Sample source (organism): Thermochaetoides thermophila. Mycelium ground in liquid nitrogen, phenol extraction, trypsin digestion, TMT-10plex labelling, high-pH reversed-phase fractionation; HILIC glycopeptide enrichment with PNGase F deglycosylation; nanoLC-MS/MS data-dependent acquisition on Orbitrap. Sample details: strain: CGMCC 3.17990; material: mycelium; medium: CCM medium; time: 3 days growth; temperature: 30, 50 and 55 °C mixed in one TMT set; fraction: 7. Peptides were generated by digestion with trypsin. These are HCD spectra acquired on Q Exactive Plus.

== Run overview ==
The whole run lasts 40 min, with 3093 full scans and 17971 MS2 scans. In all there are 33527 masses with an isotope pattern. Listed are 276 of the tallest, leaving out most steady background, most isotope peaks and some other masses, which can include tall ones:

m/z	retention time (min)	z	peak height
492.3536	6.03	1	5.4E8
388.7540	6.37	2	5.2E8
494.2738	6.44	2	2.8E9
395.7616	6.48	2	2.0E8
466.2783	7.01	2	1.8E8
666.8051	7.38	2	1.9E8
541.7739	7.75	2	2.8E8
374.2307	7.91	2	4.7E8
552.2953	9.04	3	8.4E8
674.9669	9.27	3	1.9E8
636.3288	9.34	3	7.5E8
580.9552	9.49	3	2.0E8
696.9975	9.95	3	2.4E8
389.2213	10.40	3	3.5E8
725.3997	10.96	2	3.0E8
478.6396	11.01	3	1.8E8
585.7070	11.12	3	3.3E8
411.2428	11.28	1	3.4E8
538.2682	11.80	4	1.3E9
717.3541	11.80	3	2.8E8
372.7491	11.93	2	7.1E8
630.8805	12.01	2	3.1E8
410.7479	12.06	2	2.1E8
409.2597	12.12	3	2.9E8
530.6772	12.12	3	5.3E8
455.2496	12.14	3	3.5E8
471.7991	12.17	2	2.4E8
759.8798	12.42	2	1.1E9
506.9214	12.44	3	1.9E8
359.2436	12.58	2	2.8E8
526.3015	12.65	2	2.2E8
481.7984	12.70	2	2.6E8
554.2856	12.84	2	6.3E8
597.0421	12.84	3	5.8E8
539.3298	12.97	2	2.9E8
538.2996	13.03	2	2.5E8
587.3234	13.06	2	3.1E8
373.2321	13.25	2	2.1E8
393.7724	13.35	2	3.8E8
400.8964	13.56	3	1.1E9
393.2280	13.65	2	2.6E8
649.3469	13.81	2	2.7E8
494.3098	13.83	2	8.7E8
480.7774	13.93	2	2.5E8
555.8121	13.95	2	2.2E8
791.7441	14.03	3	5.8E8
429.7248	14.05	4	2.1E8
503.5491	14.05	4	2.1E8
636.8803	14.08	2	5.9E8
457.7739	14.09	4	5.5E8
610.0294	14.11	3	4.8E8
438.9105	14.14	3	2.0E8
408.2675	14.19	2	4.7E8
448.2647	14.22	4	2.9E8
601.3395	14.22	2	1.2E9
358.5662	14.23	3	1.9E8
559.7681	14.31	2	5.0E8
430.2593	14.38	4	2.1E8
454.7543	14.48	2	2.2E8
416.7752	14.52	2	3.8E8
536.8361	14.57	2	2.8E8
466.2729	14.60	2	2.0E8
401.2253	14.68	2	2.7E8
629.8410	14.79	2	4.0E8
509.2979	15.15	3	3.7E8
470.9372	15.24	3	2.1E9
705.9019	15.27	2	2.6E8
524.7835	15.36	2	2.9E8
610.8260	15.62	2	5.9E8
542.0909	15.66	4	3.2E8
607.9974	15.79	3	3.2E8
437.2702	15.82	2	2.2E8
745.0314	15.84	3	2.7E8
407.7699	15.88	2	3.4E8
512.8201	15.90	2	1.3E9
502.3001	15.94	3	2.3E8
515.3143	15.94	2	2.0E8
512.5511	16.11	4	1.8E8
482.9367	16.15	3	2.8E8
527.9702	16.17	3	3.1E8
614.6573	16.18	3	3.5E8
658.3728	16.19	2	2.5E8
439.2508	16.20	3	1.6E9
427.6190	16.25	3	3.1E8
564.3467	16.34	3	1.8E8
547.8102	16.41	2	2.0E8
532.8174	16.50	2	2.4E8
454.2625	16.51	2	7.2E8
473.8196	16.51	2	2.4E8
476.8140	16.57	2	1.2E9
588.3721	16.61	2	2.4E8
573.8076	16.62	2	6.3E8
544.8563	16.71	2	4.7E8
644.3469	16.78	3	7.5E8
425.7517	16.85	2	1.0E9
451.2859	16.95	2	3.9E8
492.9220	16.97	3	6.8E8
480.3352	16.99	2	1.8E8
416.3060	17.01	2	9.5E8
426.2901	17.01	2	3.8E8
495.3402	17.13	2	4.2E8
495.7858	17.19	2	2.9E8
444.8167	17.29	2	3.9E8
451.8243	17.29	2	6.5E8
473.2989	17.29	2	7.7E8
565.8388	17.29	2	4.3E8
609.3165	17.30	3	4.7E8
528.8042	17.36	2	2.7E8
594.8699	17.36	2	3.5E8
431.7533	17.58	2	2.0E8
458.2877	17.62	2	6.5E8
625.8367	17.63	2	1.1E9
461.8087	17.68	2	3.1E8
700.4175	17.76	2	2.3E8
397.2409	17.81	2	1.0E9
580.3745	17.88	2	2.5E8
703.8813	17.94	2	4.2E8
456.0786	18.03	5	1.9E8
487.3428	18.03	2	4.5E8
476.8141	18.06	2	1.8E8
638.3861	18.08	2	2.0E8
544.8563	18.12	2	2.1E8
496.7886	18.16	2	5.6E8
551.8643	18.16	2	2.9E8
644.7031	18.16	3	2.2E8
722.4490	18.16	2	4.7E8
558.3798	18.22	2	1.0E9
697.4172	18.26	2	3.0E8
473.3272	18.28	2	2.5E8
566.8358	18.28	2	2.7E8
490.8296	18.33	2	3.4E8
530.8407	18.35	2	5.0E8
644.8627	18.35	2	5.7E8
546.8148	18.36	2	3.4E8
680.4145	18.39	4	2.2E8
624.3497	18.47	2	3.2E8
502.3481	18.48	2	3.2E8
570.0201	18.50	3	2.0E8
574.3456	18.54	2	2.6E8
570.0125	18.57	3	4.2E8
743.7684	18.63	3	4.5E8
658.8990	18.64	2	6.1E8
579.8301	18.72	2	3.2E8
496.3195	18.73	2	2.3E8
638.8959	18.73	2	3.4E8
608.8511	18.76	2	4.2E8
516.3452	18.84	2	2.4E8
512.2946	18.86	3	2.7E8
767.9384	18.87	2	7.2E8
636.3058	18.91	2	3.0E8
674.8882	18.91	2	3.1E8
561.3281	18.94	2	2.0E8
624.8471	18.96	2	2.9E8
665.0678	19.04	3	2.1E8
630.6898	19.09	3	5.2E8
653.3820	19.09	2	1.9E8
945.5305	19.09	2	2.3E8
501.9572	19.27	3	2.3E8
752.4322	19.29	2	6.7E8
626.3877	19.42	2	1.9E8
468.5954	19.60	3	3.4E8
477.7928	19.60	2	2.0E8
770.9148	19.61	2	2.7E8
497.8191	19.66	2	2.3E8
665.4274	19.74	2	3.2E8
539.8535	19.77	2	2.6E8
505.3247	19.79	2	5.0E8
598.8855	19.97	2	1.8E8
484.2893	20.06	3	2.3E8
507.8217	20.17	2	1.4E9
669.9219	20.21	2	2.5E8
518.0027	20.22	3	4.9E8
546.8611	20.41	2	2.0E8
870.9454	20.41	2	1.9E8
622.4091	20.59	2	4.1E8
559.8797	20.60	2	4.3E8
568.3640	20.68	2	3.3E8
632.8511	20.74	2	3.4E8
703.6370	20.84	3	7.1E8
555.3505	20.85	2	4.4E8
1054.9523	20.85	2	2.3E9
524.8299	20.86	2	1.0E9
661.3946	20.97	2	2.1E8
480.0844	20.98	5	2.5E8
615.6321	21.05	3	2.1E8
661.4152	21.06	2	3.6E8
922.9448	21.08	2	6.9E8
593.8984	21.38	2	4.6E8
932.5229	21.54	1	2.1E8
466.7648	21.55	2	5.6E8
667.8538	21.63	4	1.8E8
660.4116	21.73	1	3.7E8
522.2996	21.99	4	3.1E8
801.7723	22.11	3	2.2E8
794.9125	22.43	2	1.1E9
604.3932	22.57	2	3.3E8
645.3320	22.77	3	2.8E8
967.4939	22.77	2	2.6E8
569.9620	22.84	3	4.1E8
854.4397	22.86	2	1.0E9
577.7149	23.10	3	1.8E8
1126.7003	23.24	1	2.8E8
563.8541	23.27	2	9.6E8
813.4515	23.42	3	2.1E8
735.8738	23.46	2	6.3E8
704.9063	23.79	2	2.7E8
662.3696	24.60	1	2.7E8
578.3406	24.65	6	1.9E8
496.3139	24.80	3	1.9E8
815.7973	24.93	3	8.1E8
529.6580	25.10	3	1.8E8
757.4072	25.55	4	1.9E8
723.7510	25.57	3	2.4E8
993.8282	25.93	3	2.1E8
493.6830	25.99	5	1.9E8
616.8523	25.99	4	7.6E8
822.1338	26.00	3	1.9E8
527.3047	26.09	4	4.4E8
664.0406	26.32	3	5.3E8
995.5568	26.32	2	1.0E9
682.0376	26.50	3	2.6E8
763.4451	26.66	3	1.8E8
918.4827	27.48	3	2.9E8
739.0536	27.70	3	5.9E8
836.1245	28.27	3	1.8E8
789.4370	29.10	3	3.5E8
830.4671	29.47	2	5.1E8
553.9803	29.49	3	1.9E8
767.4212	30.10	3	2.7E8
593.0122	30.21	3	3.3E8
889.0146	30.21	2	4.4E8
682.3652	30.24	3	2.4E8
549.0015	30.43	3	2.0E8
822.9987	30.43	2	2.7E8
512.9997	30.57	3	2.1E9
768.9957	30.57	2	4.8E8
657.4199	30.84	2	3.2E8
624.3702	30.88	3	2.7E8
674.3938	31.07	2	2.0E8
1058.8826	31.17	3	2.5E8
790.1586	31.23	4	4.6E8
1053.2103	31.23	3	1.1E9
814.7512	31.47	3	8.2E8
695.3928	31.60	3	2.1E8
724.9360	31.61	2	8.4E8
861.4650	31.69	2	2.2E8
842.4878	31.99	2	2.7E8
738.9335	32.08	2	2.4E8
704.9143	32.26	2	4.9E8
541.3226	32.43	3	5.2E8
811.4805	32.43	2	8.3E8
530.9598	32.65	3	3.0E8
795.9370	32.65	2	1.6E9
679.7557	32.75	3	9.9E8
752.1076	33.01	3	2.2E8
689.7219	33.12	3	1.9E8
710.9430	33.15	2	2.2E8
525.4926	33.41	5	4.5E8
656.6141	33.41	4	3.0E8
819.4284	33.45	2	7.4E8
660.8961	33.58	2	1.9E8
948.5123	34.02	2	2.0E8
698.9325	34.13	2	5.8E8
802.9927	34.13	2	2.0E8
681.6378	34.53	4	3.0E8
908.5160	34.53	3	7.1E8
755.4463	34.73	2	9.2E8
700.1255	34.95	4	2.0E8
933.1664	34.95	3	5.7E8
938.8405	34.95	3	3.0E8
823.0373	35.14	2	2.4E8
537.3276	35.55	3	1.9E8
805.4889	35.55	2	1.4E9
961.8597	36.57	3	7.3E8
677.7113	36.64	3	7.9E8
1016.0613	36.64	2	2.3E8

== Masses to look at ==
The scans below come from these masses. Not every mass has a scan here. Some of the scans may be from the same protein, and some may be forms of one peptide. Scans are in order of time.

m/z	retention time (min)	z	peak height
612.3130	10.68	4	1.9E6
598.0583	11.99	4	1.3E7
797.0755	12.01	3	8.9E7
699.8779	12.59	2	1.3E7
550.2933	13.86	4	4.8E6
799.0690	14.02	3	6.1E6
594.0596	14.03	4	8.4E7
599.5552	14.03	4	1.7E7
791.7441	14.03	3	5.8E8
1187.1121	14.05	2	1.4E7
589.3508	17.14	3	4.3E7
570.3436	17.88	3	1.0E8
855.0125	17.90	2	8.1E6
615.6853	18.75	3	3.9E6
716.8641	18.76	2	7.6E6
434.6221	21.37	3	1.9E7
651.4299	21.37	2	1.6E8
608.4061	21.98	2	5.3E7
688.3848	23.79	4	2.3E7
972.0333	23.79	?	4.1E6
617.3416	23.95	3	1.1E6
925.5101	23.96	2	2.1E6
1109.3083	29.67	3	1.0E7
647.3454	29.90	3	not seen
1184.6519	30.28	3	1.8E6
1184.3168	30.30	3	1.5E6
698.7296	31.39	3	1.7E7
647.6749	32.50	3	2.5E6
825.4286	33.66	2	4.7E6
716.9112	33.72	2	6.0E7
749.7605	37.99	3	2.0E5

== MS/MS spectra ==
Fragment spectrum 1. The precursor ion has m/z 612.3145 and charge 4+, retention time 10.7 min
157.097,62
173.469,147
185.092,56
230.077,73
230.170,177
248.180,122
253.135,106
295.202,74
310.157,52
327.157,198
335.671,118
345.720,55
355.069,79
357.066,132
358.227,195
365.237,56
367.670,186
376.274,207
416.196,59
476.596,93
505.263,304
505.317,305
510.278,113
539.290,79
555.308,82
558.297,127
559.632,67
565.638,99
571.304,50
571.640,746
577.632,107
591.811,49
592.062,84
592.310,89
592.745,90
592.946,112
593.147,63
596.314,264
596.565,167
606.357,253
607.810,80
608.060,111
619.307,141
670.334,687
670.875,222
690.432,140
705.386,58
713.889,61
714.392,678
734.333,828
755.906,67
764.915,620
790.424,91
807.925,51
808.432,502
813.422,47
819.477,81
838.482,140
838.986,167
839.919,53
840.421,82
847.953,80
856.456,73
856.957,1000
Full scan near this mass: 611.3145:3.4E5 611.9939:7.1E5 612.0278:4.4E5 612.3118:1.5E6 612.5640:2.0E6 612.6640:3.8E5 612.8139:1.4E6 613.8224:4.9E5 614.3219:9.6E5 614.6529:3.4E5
Identified fragments:
157.097	int(PS-CO)
185.092	int(PS)
230.077	int(ND)
230.170	cleaved tag
358.227	b2
376.274	y1
476.596	y7+++
505.263	b3
505.317	y2
510.278	y8+++
539.290	y9+++
555.308	b4-CH4SO
571.640	y10+++
596.314	prec-CH4SO++++
596.565	prec-CH4SO++++ isotope
606.357	y5++
607.810	prec-H2O++++
608.060	prec-NH3++++
619.307	b4
670.334	b5-CH4SO
670.875	y6++
705.386	y7-H2O++
714.392	y7++
734.333	b5
755.906	y8-H2O++
764.915	y8++
808.432	y9++
847.953	y10-H2O++
856.957	y10++
Candidates:
1. (+229.16)-GAM(+15.99)NDPSTSEYE(+57.02)K(+229.16)EK(+229.16) | 65%
2. (+229.16)-GAM(+15.99)NDPSTSE(+57.02)YEK(+229.16)EK(+229.16) | 5%
The peaks do not settle the modification site.
From: Mitochondrial heat shock protein 60-like protein (CTHT_0006080, G0RYB3, Chaetomium thermophilum), if the peptide is right

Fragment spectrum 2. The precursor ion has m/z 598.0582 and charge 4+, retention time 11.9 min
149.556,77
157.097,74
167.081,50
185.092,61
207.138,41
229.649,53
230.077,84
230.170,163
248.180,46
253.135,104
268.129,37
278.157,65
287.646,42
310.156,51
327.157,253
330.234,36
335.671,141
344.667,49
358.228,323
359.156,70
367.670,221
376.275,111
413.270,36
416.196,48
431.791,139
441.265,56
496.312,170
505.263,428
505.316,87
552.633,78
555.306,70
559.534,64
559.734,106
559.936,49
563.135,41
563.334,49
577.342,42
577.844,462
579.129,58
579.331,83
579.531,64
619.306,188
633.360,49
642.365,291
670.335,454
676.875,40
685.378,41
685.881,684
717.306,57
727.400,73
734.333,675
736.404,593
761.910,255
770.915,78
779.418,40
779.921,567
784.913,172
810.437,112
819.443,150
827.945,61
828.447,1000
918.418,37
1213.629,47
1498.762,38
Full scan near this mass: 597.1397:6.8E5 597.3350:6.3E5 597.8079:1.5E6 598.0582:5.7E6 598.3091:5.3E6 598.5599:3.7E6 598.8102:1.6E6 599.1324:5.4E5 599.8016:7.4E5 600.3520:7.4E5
Identified fragments:
157.097	int(PS-CO)
167.081	int(PS-H2O)
185.092	int(PS)
230.077	int(ND)
230.170	cleaved tag
330.234	a2
358.228	b2
376.275	y1
431.791	y3++
441.265	b3-CH4SO
496.312	y4++
505.263	b3
505.316	y2
552.633	y10+++
555.306	b4-CH4SO
577.844	y5++
619.306	b4
633.360	y6-H2O++
642.365	y6++
670.335	b5-CH4SO
676.875	y7-H2O++
685.881	y7++
717.306	b5-NH3
727.400	y8-H2O++
734.333	b5
736.404	y8++
770.915	y9-H2O++
779.921	y9++
819.443	y10-H2O++
828.447	y10++
918.418	b7
Candidates:
1. (+229.16)-GAM(+15.99)NDPSTSEYEK(+229.16)EK(+229.16) | 99%
From: Mitochondrial heat shock protein 60-like protein (CTHT_0006080, G0RYB3, Chaetomium thermophilum)

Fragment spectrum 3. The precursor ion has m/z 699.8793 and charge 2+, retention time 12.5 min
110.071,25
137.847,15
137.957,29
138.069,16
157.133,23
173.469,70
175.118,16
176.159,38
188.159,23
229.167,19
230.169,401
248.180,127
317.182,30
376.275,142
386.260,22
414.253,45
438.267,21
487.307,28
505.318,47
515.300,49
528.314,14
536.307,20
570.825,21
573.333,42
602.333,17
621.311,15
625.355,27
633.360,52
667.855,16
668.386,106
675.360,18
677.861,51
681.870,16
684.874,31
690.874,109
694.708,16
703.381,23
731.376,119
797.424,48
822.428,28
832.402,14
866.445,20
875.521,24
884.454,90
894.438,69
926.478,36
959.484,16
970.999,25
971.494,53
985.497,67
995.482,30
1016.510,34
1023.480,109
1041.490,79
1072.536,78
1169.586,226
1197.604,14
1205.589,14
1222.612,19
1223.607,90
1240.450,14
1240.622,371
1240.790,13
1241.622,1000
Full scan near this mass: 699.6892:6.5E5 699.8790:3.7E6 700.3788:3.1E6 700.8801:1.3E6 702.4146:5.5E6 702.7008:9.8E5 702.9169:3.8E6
Identified fragments:
230.169	cleaved tag
376.275	y1
386.260	a2
414.253	b2
487.307	a3
505.318	y2
515.300	b3
602.333	b4
668.386	y3
690.874	prec-H2O++
703.381	a5
731.376	b5
797.424	y4
866.445	y5-H2O
884.454	y5
894.438	b6
985.497	y6
995.482	a7
1023.480	b7
1072.536	y7
Candidates:
1. (+229.16)-PSTSEYEK(+229.16) | 99%
From: Mitochondrial heat shock protein 60-like protein (CTHT_0006080, G0RYB3, Chaetomium thermophilum)

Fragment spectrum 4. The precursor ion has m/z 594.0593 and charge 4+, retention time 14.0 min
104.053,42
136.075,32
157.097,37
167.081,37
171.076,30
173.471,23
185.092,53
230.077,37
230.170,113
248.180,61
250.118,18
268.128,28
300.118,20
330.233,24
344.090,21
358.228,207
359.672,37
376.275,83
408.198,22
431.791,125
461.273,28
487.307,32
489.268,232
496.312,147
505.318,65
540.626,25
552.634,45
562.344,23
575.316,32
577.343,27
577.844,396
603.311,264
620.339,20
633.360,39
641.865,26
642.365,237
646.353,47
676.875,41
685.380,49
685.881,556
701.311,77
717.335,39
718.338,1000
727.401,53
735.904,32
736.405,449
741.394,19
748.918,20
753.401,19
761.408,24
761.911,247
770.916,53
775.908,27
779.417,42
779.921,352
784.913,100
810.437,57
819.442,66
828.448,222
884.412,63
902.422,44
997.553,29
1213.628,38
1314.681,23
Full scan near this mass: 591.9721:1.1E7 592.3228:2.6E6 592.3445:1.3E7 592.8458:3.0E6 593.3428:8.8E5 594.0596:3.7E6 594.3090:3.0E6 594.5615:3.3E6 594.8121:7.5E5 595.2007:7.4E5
Relative to scan 2, the neutral mass is about 16.00 Da lighter. Shared peaks include scan 2's y4++, y5++, y6++, y7++, y8++, y9++, y10++ and y10+++. Moved by the same mass: that scan's b3 to 489.268, b4 to 603.311, b5 to 718.338, b7 to 902.422.
Identified fragments:
104.053	imm. M
136.075	imm. Y
157.097	int(PS-CO)
167.081	int(PS-H2O)
185.092	int(PS)
230.077	int(ND)
230.170	cleaved tag
300.118	int(DPS)
330.233	a2
358.228	b2
376.275	y1
431.791	y3++
461.273	a3
487.307	y2-H2O
489.268	b3
496.312	y4++
505.318	y2
552.634	y10+++
575.316	a4
577.844	y5++
603.311	b4
633.360	y6-H2O++
642.365	y6++
676.875	y7-H2O++
685.881	y7++
701.311	b5-NH3
718.338	b5
727.401	y8-H2O++
736.405	y8++
770.916	y9-H2O++
779.417	int(EYEK(+229.16))
779.921	y9++
819.442	y10-H2O++
828.448	y10++
884.412	b7-H2O
902.422	b7
Candidates:
1. (+229.16)-GAMNDPSTSEYEK(+229.16)EK(+229.16) | 99%
From: Mitochondrial heat shock protein 60-like protein (CTHT_0006080, G0RYB3, Chaetomium thermophilum)

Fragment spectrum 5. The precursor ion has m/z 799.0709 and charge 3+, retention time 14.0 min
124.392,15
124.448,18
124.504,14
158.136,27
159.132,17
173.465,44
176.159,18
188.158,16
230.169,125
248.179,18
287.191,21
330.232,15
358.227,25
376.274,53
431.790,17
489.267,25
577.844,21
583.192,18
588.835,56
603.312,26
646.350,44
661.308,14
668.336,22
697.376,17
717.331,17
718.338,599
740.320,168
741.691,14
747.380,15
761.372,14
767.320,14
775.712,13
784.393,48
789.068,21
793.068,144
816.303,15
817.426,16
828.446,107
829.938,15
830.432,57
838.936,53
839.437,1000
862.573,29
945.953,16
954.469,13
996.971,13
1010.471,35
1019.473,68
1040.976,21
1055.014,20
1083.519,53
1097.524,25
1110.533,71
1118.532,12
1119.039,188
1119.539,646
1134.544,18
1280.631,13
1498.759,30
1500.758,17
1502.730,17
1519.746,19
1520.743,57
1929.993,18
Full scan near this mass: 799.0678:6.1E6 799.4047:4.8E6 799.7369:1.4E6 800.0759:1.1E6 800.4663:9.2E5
Against scan 4, the neutral mass is about 21.98 Da heavier. The peaks in common include scan 4's b2, b3, b4, b5, y1, y3++ and y5++. Shifted by that mass, divided by the ion's charge: scan 4's y10++ to 839.437.
Identified fragments:
230.169	cleaved tag
287.191	b1
330.232	a2
358.227	b2
376.274	y1
431.790	y3++
489.267	b3
577.844	y5++
603.312	b4
718.338	b5
793.068	prec-H2O+++
830.432	y10-H2O++
839.437	y10++
862.573	y3
945.953	b13++
1010.471	b14++
1055.014	y14++
Candidates:
1. (+229.16)-GAMNDPSTSEYEK(+229.16)EK(+229.16), carrying a sodium ion in place of a proton (+21.982 Da) at an undetermined site | 90%
From: Mitochondrial heat shock protein 60-like protein (CTHT_0006080, G0RYB3, Chaetomium thermophilum)

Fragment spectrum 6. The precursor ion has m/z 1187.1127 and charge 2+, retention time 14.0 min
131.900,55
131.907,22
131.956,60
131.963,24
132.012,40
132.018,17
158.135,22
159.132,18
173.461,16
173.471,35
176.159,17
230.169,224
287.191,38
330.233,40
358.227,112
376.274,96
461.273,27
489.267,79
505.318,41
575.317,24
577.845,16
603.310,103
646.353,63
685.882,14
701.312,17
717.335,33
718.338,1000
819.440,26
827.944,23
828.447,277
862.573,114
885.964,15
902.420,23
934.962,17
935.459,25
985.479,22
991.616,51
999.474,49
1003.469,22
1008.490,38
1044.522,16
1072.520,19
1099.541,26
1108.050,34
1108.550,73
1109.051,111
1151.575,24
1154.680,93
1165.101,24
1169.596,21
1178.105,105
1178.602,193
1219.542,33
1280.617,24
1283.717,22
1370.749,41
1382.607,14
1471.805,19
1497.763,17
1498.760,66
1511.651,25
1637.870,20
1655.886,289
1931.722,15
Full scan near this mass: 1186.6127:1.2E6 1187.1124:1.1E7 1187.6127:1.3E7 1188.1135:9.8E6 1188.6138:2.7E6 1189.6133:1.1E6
The same neutral mass as scan 4, at another charge and at about the same time. The peaks in common include that scan's b3, b4, b5, b7, y1, y2, y7++ and y10++.
Identified fragments:
230.169	cleaved tag
287.191	b1
330.233	a2
358.227	b2
376.274	y1
461.273	a3
489.267	b3
505.318	y2
575.317	a4
603.310	b4
685.882	y7++
701.312	b5-NH3
718.338	b5
819.440	y10-H2O++
828.447	y10++
862.573	y3
885.964	y11++
902.420	b7
934.962	b13++
935.459	b13++ isotope
991.616	y4
999.474	b14++
1003.469	b8
1154.680	y5
1178.105	prec-H2O++
1178.602	prec-NH3++
1219.542	b10
1283.717	y6
1370.749	y7
1382.607	b11
1471.805	y8
1511.651	b12
1637.870	y10-H2O
1655.886	y10
Candidates:
1. (+229.16)-GAMNDPSTSEYEK(+229.16)EK(+229.16) | 99%
From: Mitochondrial heat shock protein 60-like protein (CTHT_0006080, G0RYB3, Chaetomium thermophilum)

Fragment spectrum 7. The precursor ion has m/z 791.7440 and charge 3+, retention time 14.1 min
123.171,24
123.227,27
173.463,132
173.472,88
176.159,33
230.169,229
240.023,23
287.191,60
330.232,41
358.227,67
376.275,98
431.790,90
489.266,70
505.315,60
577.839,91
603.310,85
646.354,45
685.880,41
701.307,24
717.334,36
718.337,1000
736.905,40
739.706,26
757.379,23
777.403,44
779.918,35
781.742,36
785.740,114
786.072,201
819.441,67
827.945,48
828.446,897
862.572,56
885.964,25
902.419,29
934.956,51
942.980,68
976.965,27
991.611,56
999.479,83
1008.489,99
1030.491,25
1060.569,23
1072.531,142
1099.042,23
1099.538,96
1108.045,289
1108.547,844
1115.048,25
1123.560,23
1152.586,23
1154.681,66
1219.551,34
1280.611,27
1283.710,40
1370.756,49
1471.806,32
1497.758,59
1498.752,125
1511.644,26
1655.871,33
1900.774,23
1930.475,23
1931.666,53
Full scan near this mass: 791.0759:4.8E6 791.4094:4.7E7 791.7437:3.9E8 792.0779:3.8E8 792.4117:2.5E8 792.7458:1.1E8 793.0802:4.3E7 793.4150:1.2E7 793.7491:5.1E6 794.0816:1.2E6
The same neutral mass as scan 6, at another charge and at about the same time. Shared peaks include scan 6's y5, y6, y7, y7++, y8, y10, y10++ and y11++.
Identified fragments:
230.169	cleaved tag
287.191	b1
330.232	a2
358.227	b2
376.275	y1
431.790	y3++
489.266	b3
505.315	y2
577.839	y5++
603.310	b4
685.880	y7++
701.307	b5-NH3
718.337	b5
779.918	y9++
785.740	prec-H2O+++
786.072	prec-NH3+++
819.441	y10-H2O++
828.446	y10++
862.572	y3
885.964	y11++
902.419	b7
934.956	b13++
942.980	y12++
991.611	y4
999.479	b14++
1008.489	y13++
1154.681	y5
1219.551	b10
1283.710	y6
1370.756	y7
1471.806	y8
1511.644	b12
1655.871	y10
Candidates:
1. (+229.16)-GAMNDPSTSEYEK(+229.16)EK(+229.16) | 99%
From: Mitochondrial heat shock protein 60-like protein (CTHT_0006080, G0RYB3, Chaetomium thermophilum)

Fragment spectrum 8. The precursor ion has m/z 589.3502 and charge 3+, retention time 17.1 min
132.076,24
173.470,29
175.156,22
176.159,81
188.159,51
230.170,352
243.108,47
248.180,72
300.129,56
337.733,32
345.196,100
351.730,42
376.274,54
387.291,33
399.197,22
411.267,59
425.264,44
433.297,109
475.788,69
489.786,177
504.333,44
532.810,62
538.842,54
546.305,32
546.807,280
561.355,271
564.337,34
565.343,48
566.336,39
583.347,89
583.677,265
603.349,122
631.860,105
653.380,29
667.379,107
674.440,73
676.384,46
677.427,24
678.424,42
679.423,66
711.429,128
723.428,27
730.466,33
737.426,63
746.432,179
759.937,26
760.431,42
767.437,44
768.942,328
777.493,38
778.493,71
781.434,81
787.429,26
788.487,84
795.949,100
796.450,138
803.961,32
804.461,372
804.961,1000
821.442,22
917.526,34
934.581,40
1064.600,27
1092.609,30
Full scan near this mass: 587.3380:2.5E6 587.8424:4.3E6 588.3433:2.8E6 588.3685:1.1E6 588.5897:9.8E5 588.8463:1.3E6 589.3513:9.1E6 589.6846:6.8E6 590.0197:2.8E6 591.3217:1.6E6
Identified fragments: no ion series assigned
Candidates: unknown

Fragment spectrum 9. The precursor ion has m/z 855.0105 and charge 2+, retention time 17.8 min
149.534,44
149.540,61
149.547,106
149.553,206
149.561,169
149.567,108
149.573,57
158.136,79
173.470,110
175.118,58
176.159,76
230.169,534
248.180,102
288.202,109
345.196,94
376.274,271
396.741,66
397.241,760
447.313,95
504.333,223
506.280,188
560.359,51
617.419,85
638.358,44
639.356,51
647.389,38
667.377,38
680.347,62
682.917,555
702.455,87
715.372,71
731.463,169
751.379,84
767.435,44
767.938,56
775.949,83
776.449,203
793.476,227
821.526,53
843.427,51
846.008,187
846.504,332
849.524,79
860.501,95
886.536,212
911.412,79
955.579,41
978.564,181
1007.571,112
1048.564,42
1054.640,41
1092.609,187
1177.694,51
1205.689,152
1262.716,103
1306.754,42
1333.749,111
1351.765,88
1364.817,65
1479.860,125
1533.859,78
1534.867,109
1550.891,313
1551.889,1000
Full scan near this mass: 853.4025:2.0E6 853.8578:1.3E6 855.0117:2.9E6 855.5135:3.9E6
Identified fragments:
230.169	cleaved tag
345.196	b1
376.274	y1
447.313	y2
504.333	y3
617.419	y4
667.377	b8++
682.917	y8++
702.455	b2
731.463	y5
821.526	a3
846.008	prec-H2O++
846.504	prec-NH3++
849.524	b3
860.501	y6
978.564	b4
1007.571	y7
1092.609	b5
1177.694	a6
1205.689	b6
1262.716	b7
1333.749	b8
1364.817	y8
Candidates:
1. (+229.16)-DK(+229.16)FENLGAK(+229.16) | 99%
From: Mitochondrial heat shock protein 60-like protein (CTHT_0006080, G0RYB3, Chaetomium thermophilum)

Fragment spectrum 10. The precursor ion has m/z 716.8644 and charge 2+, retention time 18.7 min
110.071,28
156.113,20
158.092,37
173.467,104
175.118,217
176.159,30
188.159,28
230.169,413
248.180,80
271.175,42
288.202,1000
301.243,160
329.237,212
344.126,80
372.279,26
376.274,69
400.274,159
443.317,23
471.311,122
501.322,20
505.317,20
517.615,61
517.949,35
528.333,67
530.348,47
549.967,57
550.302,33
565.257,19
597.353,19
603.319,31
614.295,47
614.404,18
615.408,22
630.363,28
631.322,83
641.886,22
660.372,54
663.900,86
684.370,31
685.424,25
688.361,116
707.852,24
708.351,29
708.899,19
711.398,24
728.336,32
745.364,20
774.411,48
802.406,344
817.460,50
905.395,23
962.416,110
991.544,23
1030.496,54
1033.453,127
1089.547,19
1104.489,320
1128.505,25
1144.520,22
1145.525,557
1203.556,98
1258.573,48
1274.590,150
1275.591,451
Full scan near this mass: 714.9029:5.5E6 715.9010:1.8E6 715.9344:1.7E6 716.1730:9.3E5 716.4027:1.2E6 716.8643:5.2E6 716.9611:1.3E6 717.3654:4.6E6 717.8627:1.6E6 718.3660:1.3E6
Identified fragments:
158.092	y1-NH3
175.118	y1
230.169	cleaved tag
271.175	y2-NH3
288.202	y2
301.243	a1
329.237	b1
344.126	int(PMD)
372.279	a2
400.274	b2
443.317	a3
471.311	b3
528.333	b4
614.295	y5-NH3
631.322	y5
660.372	a5
688.361	b5
707.852	prec-H2O++
708.351	prec-NH3++
728.336	y6-NH3
745.364	y6
774.411	a6
802.406	b6
905.395	y7
962.416	y8
1030.496	b8
1033.453	y9
1104.489	y10
1128.505	b9-NH3
1145.525	b9
Candidates:
1. (+229.16)-VAAGC(+57.02)NPMDLR | 99%
From: Mitochondrial heat shock protein 60-like protein (CTHT_0006080, G0RYB3, Chaetomium thermophilum)

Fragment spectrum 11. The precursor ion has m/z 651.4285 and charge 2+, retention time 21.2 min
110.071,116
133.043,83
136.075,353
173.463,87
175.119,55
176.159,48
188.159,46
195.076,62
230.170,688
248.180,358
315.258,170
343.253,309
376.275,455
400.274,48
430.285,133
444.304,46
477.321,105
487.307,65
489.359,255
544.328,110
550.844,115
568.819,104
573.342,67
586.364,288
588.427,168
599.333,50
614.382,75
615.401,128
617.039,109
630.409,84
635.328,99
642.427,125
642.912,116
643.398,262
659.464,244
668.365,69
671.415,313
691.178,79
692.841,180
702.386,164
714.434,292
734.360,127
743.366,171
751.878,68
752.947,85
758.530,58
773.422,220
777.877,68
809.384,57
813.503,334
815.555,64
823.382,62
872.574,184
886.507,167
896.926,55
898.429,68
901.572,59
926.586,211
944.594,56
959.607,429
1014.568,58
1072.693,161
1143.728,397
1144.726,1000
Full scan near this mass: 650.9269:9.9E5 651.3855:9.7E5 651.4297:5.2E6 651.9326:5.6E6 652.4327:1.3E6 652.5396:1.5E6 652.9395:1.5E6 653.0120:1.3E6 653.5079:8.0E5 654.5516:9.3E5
Identified fragments:
230.170	cleaved tag
315.258	a1
343.253	b1
376.275	y1
430.285	b2
487.307	b3
489.359	y2
544.328	b4
588.427	y3
615.401	a5
642.427	prec-H2O++
642.912	prec-NH3++
643.398	b5
659.464	y4
714.434	b6
758.530	y5
813.503	b7
815.555	y6
872.574	y7
926.586	b8
959.607	y8
Candidates:
1. (+229.16)-LSGGVAVIK(+229.16) | 99%
From: Mitochondrial heat shock protein 60-like protein (CTHT_0006080, G0RYB3, Chaetomium thermophilum)

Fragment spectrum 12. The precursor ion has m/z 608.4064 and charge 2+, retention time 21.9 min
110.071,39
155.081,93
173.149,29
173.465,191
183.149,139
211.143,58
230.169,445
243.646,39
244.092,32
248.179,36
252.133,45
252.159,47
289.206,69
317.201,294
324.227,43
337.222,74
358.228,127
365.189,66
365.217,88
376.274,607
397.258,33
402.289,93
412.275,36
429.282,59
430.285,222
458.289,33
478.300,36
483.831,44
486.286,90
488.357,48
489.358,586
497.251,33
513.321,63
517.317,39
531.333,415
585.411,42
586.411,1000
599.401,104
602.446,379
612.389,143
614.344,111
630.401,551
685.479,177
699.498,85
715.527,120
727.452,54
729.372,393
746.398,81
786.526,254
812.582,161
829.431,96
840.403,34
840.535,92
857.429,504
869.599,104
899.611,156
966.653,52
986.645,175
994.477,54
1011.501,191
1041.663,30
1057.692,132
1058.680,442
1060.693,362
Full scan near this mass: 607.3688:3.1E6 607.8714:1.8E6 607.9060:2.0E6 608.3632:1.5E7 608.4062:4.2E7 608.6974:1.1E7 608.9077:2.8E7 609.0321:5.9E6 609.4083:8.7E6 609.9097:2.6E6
Identified fragments:
230.169	cleaved tag
289.206	a1
317.201	b1
324.227	int(PIL)
376.274	y1
402.289	a2
412.275	b2-H2O
430.285	b2
489.358	y2
517.317	b3
585.411	y3-NH3
599.401	prec-H2O++
602.446	y3
699.498	y4
727.452	b5
786.526	y5
840.535	b6
899.611	y6
Candidates:
1. (+229.16)-SISPILK(+229.16) | 99%
From: Type 2C protein phosphatase-like protein (CTHT_0005940, G0RY99, Chaetomium thermophilum)

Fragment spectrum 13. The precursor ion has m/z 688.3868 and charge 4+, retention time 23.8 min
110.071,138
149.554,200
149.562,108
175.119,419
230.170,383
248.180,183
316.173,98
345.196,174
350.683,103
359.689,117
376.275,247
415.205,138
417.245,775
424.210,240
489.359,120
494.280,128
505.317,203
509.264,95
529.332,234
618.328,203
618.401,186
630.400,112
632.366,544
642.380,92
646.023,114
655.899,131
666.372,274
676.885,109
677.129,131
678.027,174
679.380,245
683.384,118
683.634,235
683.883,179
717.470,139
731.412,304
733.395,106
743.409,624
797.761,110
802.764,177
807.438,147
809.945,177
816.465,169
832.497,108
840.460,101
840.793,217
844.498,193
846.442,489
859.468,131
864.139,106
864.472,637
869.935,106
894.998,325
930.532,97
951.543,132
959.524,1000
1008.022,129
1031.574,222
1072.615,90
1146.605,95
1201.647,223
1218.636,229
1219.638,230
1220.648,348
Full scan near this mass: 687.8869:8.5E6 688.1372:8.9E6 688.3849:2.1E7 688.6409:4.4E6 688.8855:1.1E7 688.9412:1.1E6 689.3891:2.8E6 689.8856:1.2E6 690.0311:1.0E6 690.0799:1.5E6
Identified fragments:
230.170	cleaved tag
376.275	y1
505.317	y2
529.332	b8++
618.401	y3
630.400	b4
632.366	y8++
642.380	b10++
676.885	b11-H2O++
678.027	b16+++
683.384	prec-H2O++++
683.634	prec-NH3++++
683.883	prec-NH3++++ isotope
717.470	y4
733.395	y10++
743.409	b12++
802.764	y19+++
807.438	b13++
832.497	y5
846.442	y12++
1008.022	b16-NH3++
Candidates:
1. (+229.16)-LVTSLASRPESDQFRDVIEK(+229.16) at M+2 | 99%
From: Presequence protease, mitochondrial (CTHT_0066280, G0SGG8, Chaetomium thermophilum)

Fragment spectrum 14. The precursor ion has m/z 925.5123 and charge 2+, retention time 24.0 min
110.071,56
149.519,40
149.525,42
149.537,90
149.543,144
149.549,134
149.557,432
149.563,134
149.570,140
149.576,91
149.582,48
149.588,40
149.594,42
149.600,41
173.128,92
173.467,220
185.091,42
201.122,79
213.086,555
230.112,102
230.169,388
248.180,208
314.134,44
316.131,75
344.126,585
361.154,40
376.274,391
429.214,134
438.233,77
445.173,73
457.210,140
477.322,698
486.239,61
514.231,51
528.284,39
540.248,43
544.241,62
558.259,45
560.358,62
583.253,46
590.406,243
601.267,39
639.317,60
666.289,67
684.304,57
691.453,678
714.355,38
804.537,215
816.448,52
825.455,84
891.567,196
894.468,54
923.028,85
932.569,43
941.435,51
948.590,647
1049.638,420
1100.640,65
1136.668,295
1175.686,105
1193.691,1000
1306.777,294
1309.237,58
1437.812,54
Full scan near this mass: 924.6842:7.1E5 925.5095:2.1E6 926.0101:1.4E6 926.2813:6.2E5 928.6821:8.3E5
Identified fragments:
173.128	a2
185.091	int(PD-CO)
201.122	b2
213.086	int(PD)
230.169	cleaved tag
314.134	int(TPD)
344.126	int(PDM)
376.274	y1
445.173	int(TPDM)
457.210	int(PDML)
477.322	y2
514.231	int(PDMLG)
544.241	b5
590.406	y3
601.267	int(PDMLGS)
639.317	b6-H2O
691.453	y4
804.537	y5
816.448	y14-H2O++
825.455	y14++
891.567	y6
941.435	b10-H2O
948.590	y7
1049.638	y8
1136.668	y9
1175.686	y10-H2O
1193.691	y10
1306.777	y11
1437.812	y12
Candidates:
1. VTPDMLGSTGSITITK(+229.16) | 99%
From: Mitochondrial heat shock protein 60-like protein (CTHT_0006080, G0RYB3, Chaetomium thermophilum)

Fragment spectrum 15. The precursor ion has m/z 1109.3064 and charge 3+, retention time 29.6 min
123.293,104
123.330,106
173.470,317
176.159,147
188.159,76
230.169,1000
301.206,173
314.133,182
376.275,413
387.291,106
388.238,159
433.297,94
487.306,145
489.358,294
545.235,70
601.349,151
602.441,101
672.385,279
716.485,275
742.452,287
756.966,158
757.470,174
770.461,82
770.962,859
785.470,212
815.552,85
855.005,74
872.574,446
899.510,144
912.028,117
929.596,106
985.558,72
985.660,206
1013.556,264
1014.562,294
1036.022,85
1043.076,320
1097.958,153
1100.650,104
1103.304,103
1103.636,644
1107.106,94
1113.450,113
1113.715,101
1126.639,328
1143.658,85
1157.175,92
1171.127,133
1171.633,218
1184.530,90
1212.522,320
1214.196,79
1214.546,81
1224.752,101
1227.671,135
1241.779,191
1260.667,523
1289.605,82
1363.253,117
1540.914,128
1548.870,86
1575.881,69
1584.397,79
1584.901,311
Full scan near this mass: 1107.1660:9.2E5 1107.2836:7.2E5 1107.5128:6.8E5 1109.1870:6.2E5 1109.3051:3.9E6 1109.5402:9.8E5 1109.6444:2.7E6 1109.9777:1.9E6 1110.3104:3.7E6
Identified fragments: no ion series assigned
Candidates: unidentified

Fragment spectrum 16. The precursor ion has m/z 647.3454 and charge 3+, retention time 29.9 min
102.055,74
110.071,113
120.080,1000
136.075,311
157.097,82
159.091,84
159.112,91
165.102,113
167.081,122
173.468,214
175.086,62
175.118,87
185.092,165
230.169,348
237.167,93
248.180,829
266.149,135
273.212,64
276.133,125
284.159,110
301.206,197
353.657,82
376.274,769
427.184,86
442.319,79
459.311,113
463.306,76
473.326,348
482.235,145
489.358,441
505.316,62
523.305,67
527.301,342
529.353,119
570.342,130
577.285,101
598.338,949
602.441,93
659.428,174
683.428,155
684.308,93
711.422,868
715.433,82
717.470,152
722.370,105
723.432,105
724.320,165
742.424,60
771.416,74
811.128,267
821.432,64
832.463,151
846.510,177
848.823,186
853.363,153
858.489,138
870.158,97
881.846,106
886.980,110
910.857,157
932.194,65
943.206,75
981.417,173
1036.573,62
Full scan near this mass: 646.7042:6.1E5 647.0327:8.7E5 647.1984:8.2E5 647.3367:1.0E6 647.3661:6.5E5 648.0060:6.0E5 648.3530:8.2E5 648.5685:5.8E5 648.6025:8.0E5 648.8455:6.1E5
Identified fragments:
102.055	imm. E
230.169	cleaved tag
376.274	y1
489.358	y2
577.285	b3
602.441	y3
717.470	y4
724.320	b4
846.510	y5
853.363	b5
981.417	b6
Candidates:
1. (+229.16)-DMTM(+15.99)EQLEDLIK(+229.16) | 80%
2. (+229.16)-DM(+15.99)TMEQLEDLIK(+229.16) | 5%
The peaks do not settle the modification site.
From: Presequence protease, mitochondrial (CTHT_0066280, G0SGG8, Chaetomium thermophilum)

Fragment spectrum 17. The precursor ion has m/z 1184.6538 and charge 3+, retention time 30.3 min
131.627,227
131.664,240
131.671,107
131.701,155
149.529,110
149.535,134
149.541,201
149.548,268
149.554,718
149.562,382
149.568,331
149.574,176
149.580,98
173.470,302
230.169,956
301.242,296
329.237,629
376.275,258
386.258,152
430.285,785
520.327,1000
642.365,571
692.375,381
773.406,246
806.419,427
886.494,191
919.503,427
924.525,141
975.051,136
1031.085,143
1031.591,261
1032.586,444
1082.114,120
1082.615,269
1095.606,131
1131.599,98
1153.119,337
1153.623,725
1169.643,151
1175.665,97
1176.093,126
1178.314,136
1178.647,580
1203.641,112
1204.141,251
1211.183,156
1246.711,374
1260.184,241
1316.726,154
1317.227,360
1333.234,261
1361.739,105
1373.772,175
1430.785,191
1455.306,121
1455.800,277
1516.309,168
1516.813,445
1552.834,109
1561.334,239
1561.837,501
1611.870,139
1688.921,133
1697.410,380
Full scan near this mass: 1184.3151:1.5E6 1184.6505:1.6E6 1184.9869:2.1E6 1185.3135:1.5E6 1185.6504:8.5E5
Identified fragments:
230.169	cleaved tag
301.242	a1
329.237	b1
376.275	y1
430.285	b2
520.327	y3
642.365	b4
692.375	y5
773.406	b5
806.419	y6
886.494	b6
919.503	y7
924.525	y13++
975.051	y14++
1031.085	b16++
1031.591	y15++
1032.586	y8
1082.114	y16++
1082.615	y16++ isotope
1095.606	b17++
1131.599	b9
1153.119	b18++
1153.623	b18++ isotope
1178.314	prec-H2O+++
1178.647	prec-NH3+++
1203.641	b19++
1204.141	b19++ isotope
1246.711	y10
1260.184	b20++
1316.726	b21++
1317.227	b21++ isotope
1333.234	y22++
1361.739	y11
1455.306	y24++
1455.800	y24++ isotope
1516.309	b25++
1516.813	b25++ isotope
1552.834	y26-NH3++
1561.334	y26++
1561.837	y26++ isotope
1611.870	y27++
Candidates:
1. (+229.16)-VTPDMLGSTGSITITK(+229.16)EDTIILNGDGSK(+229.16) at M+1 | 99%
From: Mitochondrial heat shock protein 60-like protein (CTHT_0006080, G0RYB3, Chaetomium thermophilum)

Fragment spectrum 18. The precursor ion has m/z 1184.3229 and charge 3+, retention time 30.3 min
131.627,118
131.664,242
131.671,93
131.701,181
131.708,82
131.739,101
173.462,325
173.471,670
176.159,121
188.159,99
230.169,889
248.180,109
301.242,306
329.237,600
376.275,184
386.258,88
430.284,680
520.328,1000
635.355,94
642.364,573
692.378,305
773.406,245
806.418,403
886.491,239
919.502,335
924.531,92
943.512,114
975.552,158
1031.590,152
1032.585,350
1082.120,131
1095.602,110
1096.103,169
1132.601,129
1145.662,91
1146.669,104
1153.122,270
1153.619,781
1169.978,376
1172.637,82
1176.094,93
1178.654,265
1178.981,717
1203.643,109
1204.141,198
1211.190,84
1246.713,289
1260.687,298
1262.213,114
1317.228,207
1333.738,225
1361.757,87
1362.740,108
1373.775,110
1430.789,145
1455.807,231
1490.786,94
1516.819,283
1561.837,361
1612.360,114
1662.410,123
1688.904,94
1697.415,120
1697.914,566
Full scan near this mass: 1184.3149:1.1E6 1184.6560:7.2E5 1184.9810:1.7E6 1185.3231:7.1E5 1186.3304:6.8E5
Identified fragments:
230.169	cleaved tag
301.242	a1
329.237	b1
376.275	y1
430.284	b2
520.328	y3
635.355	y4
642.364	b4
692.378	y5
773.406	b5
806.418	y6
886.491	b6
919.502	y7
924.531	y13++
943.512	b7
1031.590	y15++
1032.585	y8
1082.120	y16++
1095.602	b17++
1096.103	b17++ isotope
1145.662	y9
1146.669	y9 isotope
1153.122	b18++
1178.654	prec-NH3+++
1178.981	prec-NH3+++ isotope
1203.643	b19++
1204.141	b19++ isotope
1246.713	y10
1361.757	y11
1490.786	y12
Candidates:
1. (+229.16)-VTPDMLGSTGSITITK(+229.16)EDTIILNGDGSK(+229.16) | 99%
From: Mitochondrial heat shock protein 60-like protein (CTHT_0006080, G0RYB3, Chaetomium thermophilum)

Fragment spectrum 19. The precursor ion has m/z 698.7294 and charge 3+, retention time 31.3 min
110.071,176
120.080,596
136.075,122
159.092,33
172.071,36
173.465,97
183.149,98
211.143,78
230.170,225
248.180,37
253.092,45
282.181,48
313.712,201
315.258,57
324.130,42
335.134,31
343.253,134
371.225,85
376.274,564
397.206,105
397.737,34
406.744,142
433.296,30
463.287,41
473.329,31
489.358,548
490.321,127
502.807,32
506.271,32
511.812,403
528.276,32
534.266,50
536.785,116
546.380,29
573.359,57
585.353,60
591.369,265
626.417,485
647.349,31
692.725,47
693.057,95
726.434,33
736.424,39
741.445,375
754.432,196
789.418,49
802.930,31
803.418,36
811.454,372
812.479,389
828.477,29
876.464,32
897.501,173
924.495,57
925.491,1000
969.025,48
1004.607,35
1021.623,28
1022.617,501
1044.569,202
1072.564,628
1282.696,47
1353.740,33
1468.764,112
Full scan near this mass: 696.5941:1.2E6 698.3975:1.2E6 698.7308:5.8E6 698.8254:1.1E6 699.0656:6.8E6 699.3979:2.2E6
Identified fragments:
110.071	imm. H
120.080	imm. F
136.075	imm. Y
172.071	int(GN)
183.149	int(PL-CO)
211.143	int(PL)
230.170	cleaved tag
253.092	int(DH)
282.181	int(PLA)
313.712	y3++
315.258	a1
324.130	int(ADH)
335.134	int(YGN)
343.253	b1
371.225	y4++
376.274	y1
397.206	int(PLAD)
397.737	y5-H2O++
406.744	y5++
463.287	y6++
489.358	y2
490.321	b2
502.807	y7-H2O++
511.812	y7++
534.266	int(PLADH)
573.359	b3-H2O
591.369	b3
626.417	y3
647.349	int(PLADHL)
692.725	prec-H2O+++
693.057	prec-NH3+++
726.434	a4
736.424	b4-H2O
741.445	y4
754.432	b4
802.930	y12++
803.418	b12++
811.454	b5
812.479	y5
876.464	y13++
897.501	a6
925.491	b6
1004.607	y7-H2O
1022.617	y7
1044.569	a7
1072.564	b7
1282.696	b9
1353.740	b10
1468.764	b11
Candidates:
1. (+229.16)-LFTYGNFPLADHLK(+229.16) | 99%
From: Presequence protease, mitochondrial (CTHT_0066280, G0SGG8, Chaetomium thermophilum)

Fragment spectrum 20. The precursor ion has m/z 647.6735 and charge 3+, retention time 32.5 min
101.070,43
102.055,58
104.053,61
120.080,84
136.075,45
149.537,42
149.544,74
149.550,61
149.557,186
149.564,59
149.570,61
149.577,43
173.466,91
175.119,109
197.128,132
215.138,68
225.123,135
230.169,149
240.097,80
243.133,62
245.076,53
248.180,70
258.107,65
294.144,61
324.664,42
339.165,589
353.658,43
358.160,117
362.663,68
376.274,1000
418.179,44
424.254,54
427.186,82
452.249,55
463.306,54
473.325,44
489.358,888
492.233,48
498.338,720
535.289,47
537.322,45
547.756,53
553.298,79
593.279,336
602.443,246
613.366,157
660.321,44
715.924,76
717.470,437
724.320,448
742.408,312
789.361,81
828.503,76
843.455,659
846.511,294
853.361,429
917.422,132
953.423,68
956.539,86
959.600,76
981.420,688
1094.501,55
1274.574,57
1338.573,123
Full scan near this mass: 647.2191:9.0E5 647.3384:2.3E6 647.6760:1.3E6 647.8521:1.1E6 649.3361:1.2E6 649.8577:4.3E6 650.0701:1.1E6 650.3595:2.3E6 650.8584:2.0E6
Identified fragments:
101.070	imm. Q
102.055	imm. E
104.053	imm. M
215.138	int(LE-CO)
225.123	int(LE-H2O)
230.169	cleaved tag
240.097	int(EQ-H2O)
243.133	int(LE)
245.076	int(ED)
258.107	int(EQ)
358.160	int(LED)
376.274	y1
489.358	y2
492.233	b2
593.279	b3
602.443	y3
660.321	b4-CH4SO
717.470	y4
724.320	b4
789.361	b5-CH4SO
828.503	y5-H2O
846.511	y5
853.361	b5
917.422	b6-CH4SO
953.423	a6
959.600	y6
981.420	b6
1094.501	b7
1274.574	b9-CH4SO
1338.573	b9
Candidates:
1. (+229.16)-DM(+15.99)TMEQLEDLIK(+229.16) at M+1 | 99%
From: Presequence protease, mitochondrial (CTHT_0066280, G0SGG8, Chaetomium thermophilum)

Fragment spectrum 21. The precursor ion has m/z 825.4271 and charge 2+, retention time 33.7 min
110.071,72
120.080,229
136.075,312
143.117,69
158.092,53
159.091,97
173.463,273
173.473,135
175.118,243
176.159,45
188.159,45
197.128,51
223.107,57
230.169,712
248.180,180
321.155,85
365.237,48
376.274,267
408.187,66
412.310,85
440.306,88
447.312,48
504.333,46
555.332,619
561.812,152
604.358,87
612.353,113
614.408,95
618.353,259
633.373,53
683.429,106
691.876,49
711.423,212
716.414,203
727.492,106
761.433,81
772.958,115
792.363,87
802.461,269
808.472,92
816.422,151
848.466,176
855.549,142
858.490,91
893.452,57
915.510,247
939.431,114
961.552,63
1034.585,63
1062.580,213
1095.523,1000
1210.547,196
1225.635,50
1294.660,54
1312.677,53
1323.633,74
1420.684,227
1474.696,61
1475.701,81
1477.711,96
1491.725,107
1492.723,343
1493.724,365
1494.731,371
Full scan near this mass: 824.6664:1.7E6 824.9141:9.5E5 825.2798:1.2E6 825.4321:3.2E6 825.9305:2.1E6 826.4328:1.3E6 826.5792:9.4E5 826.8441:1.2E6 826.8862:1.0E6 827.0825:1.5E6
Identified fragments:
120.080	imm. F
136.075	imm. Y
158.092	y1-NH3
175.118	y1
230.169	cleaved tag
321.155	y2-NH3
408.187	y3-NH3
412.310	a2
440.306	b2
555.332	b3
612.353	b4
683.429	a5
711.423	b5
792.363	y6
816.422	prec-H2O++
858.490	b6
915.510	b7
939.431	y7
1034.585	a8
1062.580	b8
1095.523	y9
1210.547	y10
1225.635	b9
1294.660	b10-H2O
1312.677	b10
1323.633	y11
Candidates:
1. (+229.16)-PLDGVFGFYSYR | 99%
From: Presequence protease, mitochondrial (CTHT_0066280, G0SGG8, Chaetomium thermophilum)

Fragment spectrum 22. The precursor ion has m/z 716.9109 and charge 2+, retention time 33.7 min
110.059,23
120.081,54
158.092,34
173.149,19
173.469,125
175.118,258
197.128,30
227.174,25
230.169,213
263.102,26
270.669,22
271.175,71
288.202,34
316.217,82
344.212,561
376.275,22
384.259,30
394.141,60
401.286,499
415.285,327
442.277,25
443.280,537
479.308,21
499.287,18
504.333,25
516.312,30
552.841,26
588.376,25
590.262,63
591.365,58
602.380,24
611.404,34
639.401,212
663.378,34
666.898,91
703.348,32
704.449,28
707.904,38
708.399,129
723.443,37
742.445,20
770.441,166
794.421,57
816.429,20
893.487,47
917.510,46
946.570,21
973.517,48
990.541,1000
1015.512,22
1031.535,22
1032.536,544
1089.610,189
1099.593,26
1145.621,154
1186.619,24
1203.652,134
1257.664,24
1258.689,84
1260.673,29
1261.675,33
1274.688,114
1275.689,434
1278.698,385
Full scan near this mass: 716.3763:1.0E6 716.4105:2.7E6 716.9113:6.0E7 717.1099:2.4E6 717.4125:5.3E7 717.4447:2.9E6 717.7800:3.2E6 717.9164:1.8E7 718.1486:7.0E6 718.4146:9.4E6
Identified fragments:
120.081	imm. F
158.092	y1-NH3
175.118	y1
197.128	int(VP)
227.174	int(LL)
230.169	cleaved tag
263.102	int(FD)
271.175	y2-NH3
288.202	y2
316.217	a1
344.212	b1
384.259	y3-NH3
394.141	int(MFD)
401.286	y3
415.285	a2
443.280	b2
499.287	y4-NH3
516.312	y4
590.262	int(PVMFD)
611.404	a4
639.401	b4
663.378	y5
703.348	int(PVMFDL)
707.904	prec-H2O++
708.399	prec-NH3++
742.445	a5
770.441	b5
794.421	y6
893.487	y7
917.510	b6
973.517	y8-NH3
990.541	y8
1015.512	b7-NH3
1032.536	b7
1089.610	y9
1145.621	b8
Candidates:
1. (+229.16)-NVPVMFDLLR | 99%
From: Presequence protease, mitochondrial (CTHT_0066280, G0SGG8, Chaetomium thermophilum)

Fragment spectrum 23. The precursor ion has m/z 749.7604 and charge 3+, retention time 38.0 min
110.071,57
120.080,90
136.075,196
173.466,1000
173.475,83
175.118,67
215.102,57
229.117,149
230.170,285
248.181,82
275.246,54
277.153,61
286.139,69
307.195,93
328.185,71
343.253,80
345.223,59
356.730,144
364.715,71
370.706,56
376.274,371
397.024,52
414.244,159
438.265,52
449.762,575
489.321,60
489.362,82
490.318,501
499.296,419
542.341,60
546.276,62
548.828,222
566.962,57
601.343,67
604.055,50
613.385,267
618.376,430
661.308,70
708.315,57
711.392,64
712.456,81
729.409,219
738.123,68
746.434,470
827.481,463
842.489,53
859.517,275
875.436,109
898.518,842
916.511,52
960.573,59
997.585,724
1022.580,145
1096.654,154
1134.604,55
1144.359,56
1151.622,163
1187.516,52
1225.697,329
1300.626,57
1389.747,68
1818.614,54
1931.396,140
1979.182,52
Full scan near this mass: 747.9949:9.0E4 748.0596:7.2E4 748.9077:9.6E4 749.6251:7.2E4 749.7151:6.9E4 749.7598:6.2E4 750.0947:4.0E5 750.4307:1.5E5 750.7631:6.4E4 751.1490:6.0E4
Identified fragments:
136.075	imm. Y
215.102	int(VD)
229.117	int(VE)
230.170	cleaved tag
277.153	int(YL)
286.139	int(AVD)
328.185	int(VVE)
343.253	b1
376.274	y1
490.318	y2
601.343	y3-NH3
613.385	b4
618.376	y3
712.456	b5
729.409	y4-NH3
746.434	y4
827.481	b6
842.489	y5-NH3
859.517	y5
898.518	b7
997.585	b8
1022.580	y6
1096.654	b9
1134.604	y7-NH3
1151.622	y7
1225.697	b10
Candidates:
1. (+229.16)-IQAAVDAVVEYLQQNK(+229.16) | 99%
From: Mitochondrial heat shock protein 60-like protein (CTHT_0006080, G0RYB3, Chaetomium thermophilum)

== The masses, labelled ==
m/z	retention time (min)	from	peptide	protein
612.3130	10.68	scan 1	(+229.16)-GAM(+15.99)NDPSTSEYE(+57.02)K(+229.16)EK(+229.16) (uncertain)	Mitochondrial heat shock protein 60-like protein (G0RYB3), if the peptide is right
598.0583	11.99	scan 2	(+229.16)-GAM(+15.99)NDPSTSEYEK(+229.16)EK(+229.16)	Mitochondrial heat shock protein 60-like protein (G0RYB3)
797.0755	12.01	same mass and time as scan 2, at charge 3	(+229.16)-GAM(+15.99)NDPSTSEYEK(+229.16)EK(+229.16)	Mitochondrial heat shock protein 60-like protein (G0RYB3)
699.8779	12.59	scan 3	(+229.16)-PSTSEYEK(+229.16)	Mitochondrial heat shock protein 60-like protein (G0RYB3)
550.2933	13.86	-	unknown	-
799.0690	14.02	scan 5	(+229.16)-GAMNDPSTSEYEK(+229.16)EK(+229.16), carrying a sodium ion in place of a proton (+21.982 Da) at an undetermined site	Mitochondrial heat shock protein 60-like protein (G0RYB3)
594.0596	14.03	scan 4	(+229.16)-GAMNDPSTSEYEK(+229.16)EK(+229.16)	Mitochondrial heat shock protein 60-like protein (G0RYB3)
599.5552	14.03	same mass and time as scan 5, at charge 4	(+229.16)-GAMNDPSTSEYEK(+229.16)EK(+229.16) with a sodium ion in place of a proton (+21.982 Da); the site is not settled	Mitochondrial heat shock protein 60-like protein (G0RYB3)
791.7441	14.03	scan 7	(+229.16)-GAMNDPSTSEYEK(+229.16)EK(+229.16)	Mitochondrial heat shock protein 60-like protein (G0RYB3)
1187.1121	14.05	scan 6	(+229.16)-GAMNDPSTSEYEK(+229.16)EK(+229.16)	Mitochondrial heat shock protein 60-like protein (G0RYB3)
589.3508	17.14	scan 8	unknown	-
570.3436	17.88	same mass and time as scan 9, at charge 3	(+229.16)-DK(+229.16)FENLGAK(+229.16)	Mitochondrial heat shock protein 60-like protein (G0RYB3)
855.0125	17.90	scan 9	(+229.16)-DK(+229.16)FENLGAK(+229.16)	Mitochondrial heat shock protein 60-like protein (G0RYB3)
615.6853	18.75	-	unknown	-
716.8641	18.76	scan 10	(+229.16)-VAAGC(+57.02)NPMDLR	Mitochondrial heat shock protein 60-like protein (G0RYB3)
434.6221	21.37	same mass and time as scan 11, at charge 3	(+229.16)-LSGGVAVIK(+229.16)	Mitochondrial heat shock protein 60-like protein (G0RYB3)
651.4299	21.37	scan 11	(+229.16)-LSGGVAVIK(+229.16)	Mitochondrial heat shock protein 60-like protein (G0RYB3)
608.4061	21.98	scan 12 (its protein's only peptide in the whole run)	(+229.16)-SISPILK(+229.16)	Type 2C protein phosphatase-like protein (G0RY99) (rests on one peptide)
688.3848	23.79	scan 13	(+229.16)-LVTSLASRPESDQFRDVIEK(+229.16) at M+2	Presequence protease, mitochondrial (G0SGG8)
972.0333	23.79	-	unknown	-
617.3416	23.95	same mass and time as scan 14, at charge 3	VTPDMLGSTGSITITK(+229.16)	Mitochondrial heat shock protein 60-like protein (G0RYB3)
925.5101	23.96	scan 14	VTPDMLGSTGSITITK(+229.16)	Mitochondrial heat shock protein 60-like protein (G0RYB3)
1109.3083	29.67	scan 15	unknown	-
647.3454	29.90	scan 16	(+229.16)-DMTM(+15.99)EQLEDLIK(+229.16) (site uncertain)	Presequence protease, mitochondrial (G0SGG8)
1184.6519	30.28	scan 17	(+229.16)-VTPDMLGSTGSITITK(+229.16)EDTIILNGDGSK(+229.16) at M+1	Mitochondrial heat shock protein 60-like protein (G0RYB3)
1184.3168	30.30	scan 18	(+229.16)-VTPDMLGSTGSITITK(+229.16)EDTIILNGDGSK(+229.16)	Mitochondrial heat shock protein 60-like protein (G0RYB3)
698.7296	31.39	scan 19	(+229.16)-LFTYGNFPLADHLK(+229.16)	Presequence protease, mitochondrial (G0SGG8)
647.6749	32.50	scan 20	(+229.16)-DM(+15.99)TMEQLEDLIK(+229.16) at M+1	Presequence protease, mitochondrial (G0SGG8)
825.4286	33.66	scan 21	(+229.16)-PLDGVFGFYSYR	Presequence protease, mitochondrial (G0SGG8)
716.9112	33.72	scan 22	(+229.16)-NVPVMFDLLR	Presequence protease, mitochondrial (G0SGG8)
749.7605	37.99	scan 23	(+229.16)-IQAAVDAVVEYLQQNK(+229.16)	Mitochondrial heat shock protein 60-like protein (G0RYB3)

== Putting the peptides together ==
- Scans 2, 3, 4, 5, 6, 7, 9, 10, 11, 14, 17, 18 and 23: 8 peptides of Mitochondrial heat shock protein 60-like protein (CTHT_0006080, G0RYB3, Chaetomium thermophilum). These scans cover residues 90-98, 133-143, 146-161, 338-365, 377-391 and 399-407 of its 575 residues. Scan 1 may belong here too.
- Scans 13, 16, 19, 20, 21 and 22: 5 peptides of Presequence protease, mitochondrial (CTHT_0066280, G0SGG8, Chaetomium thermophilum). These scans cover residues 251-264, 619-630, 666-675, 741-760 and 878-889 of its 1011 residues.